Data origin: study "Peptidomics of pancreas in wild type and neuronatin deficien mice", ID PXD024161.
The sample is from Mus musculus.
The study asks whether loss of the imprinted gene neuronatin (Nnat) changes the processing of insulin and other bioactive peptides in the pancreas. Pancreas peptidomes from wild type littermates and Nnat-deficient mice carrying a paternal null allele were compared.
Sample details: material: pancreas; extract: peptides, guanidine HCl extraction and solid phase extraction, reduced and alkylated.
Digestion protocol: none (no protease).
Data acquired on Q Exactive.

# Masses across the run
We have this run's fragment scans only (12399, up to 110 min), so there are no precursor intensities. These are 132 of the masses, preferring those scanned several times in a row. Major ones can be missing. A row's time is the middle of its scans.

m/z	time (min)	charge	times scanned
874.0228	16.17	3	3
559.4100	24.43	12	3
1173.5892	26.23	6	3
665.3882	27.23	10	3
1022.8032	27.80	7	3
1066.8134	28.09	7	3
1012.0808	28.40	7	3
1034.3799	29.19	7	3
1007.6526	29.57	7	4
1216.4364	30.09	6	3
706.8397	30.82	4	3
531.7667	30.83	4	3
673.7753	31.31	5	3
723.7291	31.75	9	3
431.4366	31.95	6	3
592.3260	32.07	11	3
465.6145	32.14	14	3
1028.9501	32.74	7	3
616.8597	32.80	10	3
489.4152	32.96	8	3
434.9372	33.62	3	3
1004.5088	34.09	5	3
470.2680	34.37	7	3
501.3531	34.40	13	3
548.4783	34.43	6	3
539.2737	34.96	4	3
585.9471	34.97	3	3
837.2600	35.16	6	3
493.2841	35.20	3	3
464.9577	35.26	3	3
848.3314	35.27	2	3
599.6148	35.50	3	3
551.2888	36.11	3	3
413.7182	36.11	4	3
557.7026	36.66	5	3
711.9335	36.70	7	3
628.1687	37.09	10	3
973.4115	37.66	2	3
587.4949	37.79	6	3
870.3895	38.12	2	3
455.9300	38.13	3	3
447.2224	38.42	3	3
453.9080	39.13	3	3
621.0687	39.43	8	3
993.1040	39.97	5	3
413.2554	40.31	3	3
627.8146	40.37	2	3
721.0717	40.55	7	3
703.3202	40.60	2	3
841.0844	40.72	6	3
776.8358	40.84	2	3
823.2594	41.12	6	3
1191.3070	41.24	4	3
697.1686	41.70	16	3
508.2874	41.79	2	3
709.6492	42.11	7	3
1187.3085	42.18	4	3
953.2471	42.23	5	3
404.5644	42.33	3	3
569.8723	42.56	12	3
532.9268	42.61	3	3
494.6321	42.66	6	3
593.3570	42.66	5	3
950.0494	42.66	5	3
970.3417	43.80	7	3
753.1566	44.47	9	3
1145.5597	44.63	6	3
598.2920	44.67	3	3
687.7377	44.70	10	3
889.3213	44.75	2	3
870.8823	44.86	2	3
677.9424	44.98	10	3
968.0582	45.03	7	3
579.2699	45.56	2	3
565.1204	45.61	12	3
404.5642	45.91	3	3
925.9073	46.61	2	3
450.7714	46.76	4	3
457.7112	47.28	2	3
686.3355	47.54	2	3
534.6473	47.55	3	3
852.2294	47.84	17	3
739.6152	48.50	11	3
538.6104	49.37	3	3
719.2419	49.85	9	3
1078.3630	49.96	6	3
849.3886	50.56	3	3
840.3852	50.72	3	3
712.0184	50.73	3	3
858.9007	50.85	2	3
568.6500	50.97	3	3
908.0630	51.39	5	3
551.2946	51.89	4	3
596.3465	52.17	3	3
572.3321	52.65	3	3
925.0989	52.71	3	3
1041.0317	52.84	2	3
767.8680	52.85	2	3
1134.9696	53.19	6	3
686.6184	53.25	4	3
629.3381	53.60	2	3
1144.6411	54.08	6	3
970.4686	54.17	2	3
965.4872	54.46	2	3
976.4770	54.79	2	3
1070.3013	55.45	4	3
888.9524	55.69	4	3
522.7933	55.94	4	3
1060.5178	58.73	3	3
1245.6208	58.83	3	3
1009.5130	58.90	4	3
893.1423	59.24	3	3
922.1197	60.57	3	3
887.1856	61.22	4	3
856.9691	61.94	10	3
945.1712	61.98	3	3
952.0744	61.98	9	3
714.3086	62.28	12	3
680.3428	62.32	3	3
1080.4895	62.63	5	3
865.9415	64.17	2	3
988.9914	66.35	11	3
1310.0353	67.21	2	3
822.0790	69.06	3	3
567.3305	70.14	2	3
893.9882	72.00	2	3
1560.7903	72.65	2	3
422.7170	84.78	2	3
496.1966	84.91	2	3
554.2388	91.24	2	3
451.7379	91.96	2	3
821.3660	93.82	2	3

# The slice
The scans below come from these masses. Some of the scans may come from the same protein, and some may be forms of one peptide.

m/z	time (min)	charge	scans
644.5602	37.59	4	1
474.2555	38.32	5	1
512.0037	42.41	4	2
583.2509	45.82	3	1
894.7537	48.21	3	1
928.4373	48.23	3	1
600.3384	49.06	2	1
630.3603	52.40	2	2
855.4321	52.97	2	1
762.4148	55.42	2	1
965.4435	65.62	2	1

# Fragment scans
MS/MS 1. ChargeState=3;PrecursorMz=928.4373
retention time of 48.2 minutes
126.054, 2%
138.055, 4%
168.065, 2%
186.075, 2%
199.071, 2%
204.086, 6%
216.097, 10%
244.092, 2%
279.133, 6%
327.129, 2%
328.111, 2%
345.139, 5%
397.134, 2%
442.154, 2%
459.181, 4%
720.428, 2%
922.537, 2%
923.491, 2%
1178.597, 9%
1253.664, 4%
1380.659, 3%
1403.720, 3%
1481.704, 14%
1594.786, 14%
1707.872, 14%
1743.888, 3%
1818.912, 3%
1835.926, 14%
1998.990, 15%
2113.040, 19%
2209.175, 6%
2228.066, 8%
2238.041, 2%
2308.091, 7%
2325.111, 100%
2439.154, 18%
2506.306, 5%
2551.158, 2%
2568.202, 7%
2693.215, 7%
Peak identities:
199.07  b2-17
216.10  b2
244.09  internal NE
327.13  b3-18
328.11  b3-17
345.14  b3
442.15  b4-17
459.18  b4
1178.60  y10
1380.66  y12
1481.70  y13
1594.79  y14
1707.87  y15
1818.91  y16-17
1835.93  y16
1998.99  y17
2113.04  y18
2228.07  y19
2308.09  y20-17
2325.11  y20
2439.15  y21
2551.16  y22-17
2568.20  y22
Suggested sequence: TNENPDNYQLITSDASNIRNSNFR
Reliability: near certain
From: Pancreatic triacylglycerol lipase (Pnlip, Q6P8U6)

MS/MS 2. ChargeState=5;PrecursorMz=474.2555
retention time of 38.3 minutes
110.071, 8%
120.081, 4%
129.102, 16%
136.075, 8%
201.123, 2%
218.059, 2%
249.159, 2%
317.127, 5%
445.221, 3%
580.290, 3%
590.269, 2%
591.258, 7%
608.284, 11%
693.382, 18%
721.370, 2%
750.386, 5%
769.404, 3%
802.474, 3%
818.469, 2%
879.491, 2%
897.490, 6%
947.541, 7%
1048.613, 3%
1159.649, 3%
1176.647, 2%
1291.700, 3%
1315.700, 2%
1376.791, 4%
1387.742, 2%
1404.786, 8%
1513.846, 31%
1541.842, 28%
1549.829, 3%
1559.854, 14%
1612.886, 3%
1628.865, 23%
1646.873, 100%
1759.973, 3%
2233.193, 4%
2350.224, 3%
Peak identities:
110.07  immonium H
136.08  immonium Y
218.06  b2
317.13  b3
445.22  b4
580.29  a5
590.27  b5-18
591.26  b5-17
608.28  b5
721.37  b6
769.40  y6
879.49  y7-18
897.49  y7
1549.83  y13
1628.87  y14-18
1646.87  y14
1759.97  y15
Suggested sequence: C(cam)GVKYIPNRGPLDKWRALHS
Reliability: very likely
From: Large ribosomal subunit protein uL16 (Rpl10, Q6ZWV3)

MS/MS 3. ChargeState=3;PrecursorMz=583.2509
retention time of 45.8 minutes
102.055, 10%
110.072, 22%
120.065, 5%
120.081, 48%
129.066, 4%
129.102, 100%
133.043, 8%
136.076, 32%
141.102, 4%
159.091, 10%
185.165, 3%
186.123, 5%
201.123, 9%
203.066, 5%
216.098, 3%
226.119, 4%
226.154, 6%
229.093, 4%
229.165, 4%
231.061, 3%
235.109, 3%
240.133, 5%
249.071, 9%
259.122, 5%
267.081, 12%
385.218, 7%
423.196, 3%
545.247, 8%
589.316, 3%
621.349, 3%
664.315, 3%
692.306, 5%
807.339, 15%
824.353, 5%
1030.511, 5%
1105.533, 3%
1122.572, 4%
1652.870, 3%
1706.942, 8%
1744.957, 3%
Peak identities:
102.06  immonium E
120.08  immonium F
133.04  immonium C(cam)
231.06  y2-18
249.07  y2
385.22  b3
545.25  b4
664.32  a5
692.31  b5
807.34  b6
1030.51  b8-18
1105.53  b9
Suggested sequence: REVC(cam)FDKLGC(cam)FSDD
Reliability: very likely
From: Pancreatic triacylglycerol lipase (Pnlip, Q6P8U6)

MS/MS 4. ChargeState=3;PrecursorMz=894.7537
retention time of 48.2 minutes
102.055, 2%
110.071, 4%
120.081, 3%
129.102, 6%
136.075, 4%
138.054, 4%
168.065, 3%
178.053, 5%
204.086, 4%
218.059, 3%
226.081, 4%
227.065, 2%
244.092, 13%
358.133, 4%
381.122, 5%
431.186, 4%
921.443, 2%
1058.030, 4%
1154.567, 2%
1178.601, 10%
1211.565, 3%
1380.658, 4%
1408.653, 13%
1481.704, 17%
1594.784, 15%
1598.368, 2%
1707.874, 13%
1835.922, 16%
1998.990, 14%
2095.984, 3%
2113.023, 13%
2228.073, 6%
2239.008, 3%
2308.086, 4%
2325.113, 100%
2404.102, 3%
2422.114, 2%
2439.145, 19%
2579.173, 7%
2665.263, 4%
Against scan 1, this peptide measures about 101.05 Da lighter. Shared peaks include scan 1's y14, y15, y16, y17, y18, y19, y20 and y21. Moved by the same mass: that scan's b3 to 244.09 (b2 here), b4 to 358.13 (b3 here).
Peak identities:
102.06  immonium E
120.08  immonium F
136.08  immonium Y
226.08  b2-18
227.07  b2-17
244.09  b2
358.13  b3
1178.60  y10
1211.57  y21-17^2
1380.66  y12
1481.70  y13
1594.78  y14
1707.87  y15
1835.92  y16
1998.99  y17
2095.98  y18-17
2113.02  y18
2228.07  y19
2308.09  y20-17
2325.11  y20
2422.11  y21-17
2439.15  y21
Suggested sequence: NENPDNYQLITSDASNIRNSNFR
Reliability: near certain
From: Pancreatic triacylglycerol lipase (Pnlip, Q6P8U6)

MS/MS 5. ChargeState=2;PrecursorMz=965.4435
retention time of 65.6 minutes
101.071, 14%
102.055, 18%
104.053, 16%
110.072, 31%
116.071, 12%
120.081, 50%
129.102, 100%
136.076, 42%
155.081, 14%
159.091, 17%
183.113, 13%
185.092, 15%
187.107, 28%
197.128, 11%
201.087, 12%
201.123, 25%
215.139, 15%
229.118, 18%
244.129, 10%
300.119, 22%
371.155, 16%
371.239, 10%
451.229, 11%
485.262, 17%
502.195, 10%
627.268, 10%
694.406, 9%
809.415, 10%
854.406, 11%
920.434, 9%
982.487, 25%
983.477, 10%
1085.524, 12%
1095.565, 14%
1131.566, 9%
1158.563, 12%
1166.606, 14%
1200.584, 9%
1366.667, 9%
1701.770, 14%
Peak identities:
104.05  immonium M
110.07  immonium H
116.07  y1
120.08  immonium F
187.11  y2
201.12  a2
229.12  b2
300.12  internal DPS
371.16  y4-18
502.20  internal PSDAM
627.27  y6
1200.58  y11
1701.77  y16
Suggested sequence: LDPSDAMFVDVIHTDSAP
Reliability: very likely
From: Pancreatic lipase-related protein 2 (Pnliprp2, P17892)

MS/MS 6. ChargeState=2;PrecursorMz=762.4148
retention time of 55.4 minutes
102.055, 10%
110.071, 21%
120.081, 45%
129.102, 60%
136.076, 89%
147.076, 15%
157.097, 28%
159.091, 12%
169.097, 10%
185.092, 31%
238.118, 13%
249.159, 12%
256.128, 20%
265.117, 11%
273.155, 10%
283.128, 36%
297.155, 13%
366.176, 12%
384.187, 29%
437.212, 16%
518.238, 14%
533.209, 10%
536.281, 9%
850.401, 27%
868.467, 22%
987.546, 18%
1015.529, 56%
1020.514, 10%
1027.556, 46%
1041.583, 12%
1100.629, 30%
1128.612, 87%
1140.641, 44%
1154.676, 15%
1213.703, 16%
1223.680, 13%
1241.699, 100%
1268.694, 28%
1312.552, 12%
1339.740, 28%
Peak identities:
102.06  y1-18
120.08  immonium F
136.08  immonium Y
157.10  a2
169.10  internal PA
185.09  b2
238.12  b3-18
256.13  b3
265.12  y2-18
283.13  y2
297.16  internal PAQ
366.18  b4-18
384.19  b4
868.47  b8
1015.53  b9
1027.56  y8
1128.61  b10
1140.64  y9
1213.70  a11
1223.68  b11-18
1241.70  b11
1268.69  y10
1339.74  y11
Suggested sequence: SPAQINTRFLLYT
Reliability: near certain
From: Pancreatic triacylglycerol lipase (Pnlip, Q6P8U6)

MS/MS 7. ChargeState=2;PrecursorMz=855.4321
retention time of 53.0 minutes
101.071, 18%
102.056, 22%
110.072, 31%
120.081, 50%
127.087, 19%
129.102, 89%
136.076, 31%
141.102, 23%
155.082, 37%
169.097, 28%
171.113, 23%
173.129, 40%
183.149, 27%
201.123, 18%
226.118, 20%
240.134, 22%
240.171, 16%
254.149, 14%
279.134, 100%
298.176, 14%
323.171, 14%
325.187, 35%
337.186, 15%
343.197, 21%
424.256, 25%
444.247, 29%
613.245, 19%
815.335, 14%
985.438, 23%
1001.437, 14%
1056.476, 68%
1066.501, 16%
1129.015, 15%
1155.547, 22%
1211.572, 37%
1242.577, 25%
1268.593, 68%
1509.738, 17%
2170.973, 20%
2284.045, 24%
Peak identities:
110.07  immonium H
171.11  b2
254.15  internal VGP
298.18  internal PIS
325.19  b4-18
343.20  b4
424.26  b5-18
815.34  y8
1001.44  y10
1211.57  y12
1268.59  y13
Suggested sequence: AVATVGPISVAMDASHPS
Reliability: very likely

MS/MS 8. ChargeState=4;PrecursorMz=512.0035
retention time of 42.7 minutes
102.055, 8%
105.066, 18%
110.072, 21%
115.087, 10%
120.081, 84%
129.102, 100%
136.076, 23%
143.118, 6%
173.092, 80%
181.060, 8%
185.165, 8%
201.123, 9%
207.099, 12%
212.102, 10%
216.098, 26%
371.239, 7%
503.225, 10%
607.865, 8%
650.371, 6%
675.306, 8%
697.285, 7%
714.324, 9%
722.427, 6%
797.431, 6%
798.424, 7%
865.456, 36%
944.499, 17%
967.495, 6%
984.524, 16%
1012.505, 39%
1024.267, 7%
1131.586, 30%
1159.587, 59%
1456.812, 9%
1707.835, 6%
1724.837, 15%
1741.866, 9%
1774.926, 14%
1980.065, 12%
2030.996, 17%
Peak identities:
102.06  immonium E
110.07  immonium H
120.08  immonium F
173.09  y2
212.10  internal PN
216.10  b2
675.31  y7
865.46  b8
1131.59  a10
1159.59  b10
1724.84  b16-17
1741.87  b16
Suggested sequence: SQKVGHLDFFPNGGKEMPG
Reliability: very likely
From: Pancreatic lipase-related protein 2 (Pnliprp2, P17892)

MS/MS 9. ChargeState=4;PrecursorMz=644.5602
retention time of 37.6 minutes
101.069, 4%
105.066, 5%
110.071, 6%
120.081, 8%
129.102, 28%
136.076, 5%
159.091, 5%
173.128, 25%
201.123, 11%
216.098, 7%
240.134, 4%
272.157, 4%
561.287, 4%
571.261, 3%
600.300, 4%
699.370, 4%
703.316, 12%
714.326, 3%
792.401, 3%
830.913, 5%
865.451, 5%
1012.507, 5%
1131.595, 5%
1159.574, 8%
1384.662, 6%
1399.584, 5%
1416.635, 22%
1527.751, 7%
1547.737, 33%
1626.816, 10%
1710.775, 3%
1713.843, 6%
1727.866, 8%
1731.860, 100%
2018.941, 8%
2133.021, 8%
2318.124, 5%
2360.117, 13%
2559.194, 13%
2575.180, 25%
Compared with scan 8, the neutral mass is about 530.23 Da heavier. Shared peaks include that scan's b2, b8 and b10. Moved by the same mass: scan 8's y2 to 703.32 (y6 here).
Peak identities:
101.07  immonium Q
110.07  immonium H
120.08  immonium F
216.10  b2
571.26  internal PGC(cam)QK
703.32  y6
865.45  b8
1012.51  b9
1131.60  a10
1159.57  b10
1399.58  y13-17
1416.64  y13
1710.78  y15
2360.12  y21
Suggested sequence: SQKVGHLDFFPNGGKEMPGC(cam)QKN
Reliability: toss-up
From: Pancreatic lipase-related protein 2 (Pnliprp2, P17892), if the peptide is right

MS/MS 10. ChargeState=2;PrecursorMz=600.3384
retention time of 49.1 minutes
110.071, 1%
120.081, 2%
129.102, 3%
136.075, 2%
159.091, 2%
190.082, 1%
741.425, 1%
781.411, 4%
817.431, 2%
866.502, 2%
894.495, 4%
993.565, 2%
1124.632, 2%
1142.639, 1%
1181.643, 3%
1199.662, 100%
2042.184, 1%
Peak identities:
190.08  y2
741.43  b6
781.41  b7-17
817.43  y8
894.50  b8-17
993.57  b9-17
1124.63  b10
1199.66  p
Suggested sequence: (ac)-ALRAMRGIVNG
Reliability: very likely
From: V-type proton ATPase subunit B, brain isoform (Atp6v1b2, P62814)

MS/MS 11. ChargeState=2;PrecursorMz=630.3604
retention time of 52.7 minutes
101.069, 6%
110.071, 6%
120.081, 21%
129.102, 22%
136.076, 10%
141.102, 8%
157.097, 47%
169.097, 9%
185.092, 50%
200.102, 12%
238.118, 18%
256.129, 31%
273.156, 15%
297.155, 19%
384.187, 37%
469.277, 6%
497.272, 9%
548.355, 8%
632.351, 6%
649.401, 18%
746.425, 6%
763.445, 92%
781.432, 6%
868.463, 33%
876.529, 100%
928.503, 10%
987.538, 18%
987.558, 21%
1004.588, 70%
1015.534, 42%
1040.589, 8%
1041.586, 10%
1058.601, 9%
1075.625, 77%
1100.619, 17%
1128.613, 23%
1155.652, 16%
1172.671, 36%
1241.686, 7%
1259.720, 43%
Against scan 6, this peptide measures about 264.11 Da lighter. Recurring here: that scan's b2, b3, b4, b8, b9 and b10. Shifted by that mass: that scan's y8 to 763.45 (y6 here), y9 to 876.53 (y7 here), y10 to 1004.59 (y8 here), y11 to 1075.63 (y9 here).
Peak identities:
101.07  immonium Q
120.08  immonium F
141.10  internal PA-28
157.10  a2
169.10  internal PA
185.09  b2
200.10  internal AQ
238.12  b3-18
256.13  b3
297.16  internal PAQ
384.19  b4
469.28  a5
497.27  b5
548.36  y4
649.40  y5
746.43  y6-17
763.45  y6
868.46  b8
876.53  y7
987.54  a9
987.56  y8-17
1004.59  y8
1015.53  b9
1058.60  y9-17
1075.63  y9
1100.62  a10
1128.61  b10
1155.65  y10-17
1172.67  y10
Suggested sequence: SPAQINTRFLL
Reliability: near certain
From: Pancreatic triacylglycerol lipase (Pnlip, Q6P8U6)

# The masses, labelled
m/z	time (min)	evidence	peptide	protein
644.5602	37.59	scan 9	SQKVGHLDFFPNGGKEMPGC(cam)QKN (uncertain)	Pnliprp2, if the peptide is right
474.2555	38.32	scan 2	C(cam)GVKYIPNRGPLDKWRALHS	Rpl10
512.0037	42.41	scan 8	SQKVGHLDFFPNGGKEMPG	Pnliprp2
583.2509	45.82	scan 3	REVC(cam)FDKLGC(cam)FSDD	Pnlip
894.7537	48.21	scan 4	NENPDNYQLITSDASNIRNSNFR	Pnlip
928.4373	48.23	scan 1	TNENPDNYQLITSDASNIRNSNFR	Pnlip
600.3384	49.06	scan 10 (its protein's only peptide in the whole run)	(ac)-ALRAMRGIVNG	Atp6v1b2 (rests on one peptide)
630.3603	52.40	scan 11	SPAQINTRFLL	Pnlip
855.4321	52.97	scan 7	AVATVGPISVAMDASHPS	-
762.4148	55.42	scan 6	SPAQINTRFLLYT	Pnlip
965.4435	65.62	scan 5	LDPSDAMFVDVIHTDSAP	Pnliprp2

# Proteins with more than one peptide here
- Scans 1, 3, 4, 6 and 11: 5 peptides of Pancreatic triacylglycerol lipase (Pnlip, Q6P8U6). These scans cover residues 17-30 and 47-82 of its 465 residues.
- Scans 5 and 8: 2 peptides of Pancreatic lipase-related protein 2 (Pnliprp2, P17892). These scans cover residues 223-240 and 250-268 of its 482 residues. Scan 9 may belong here too.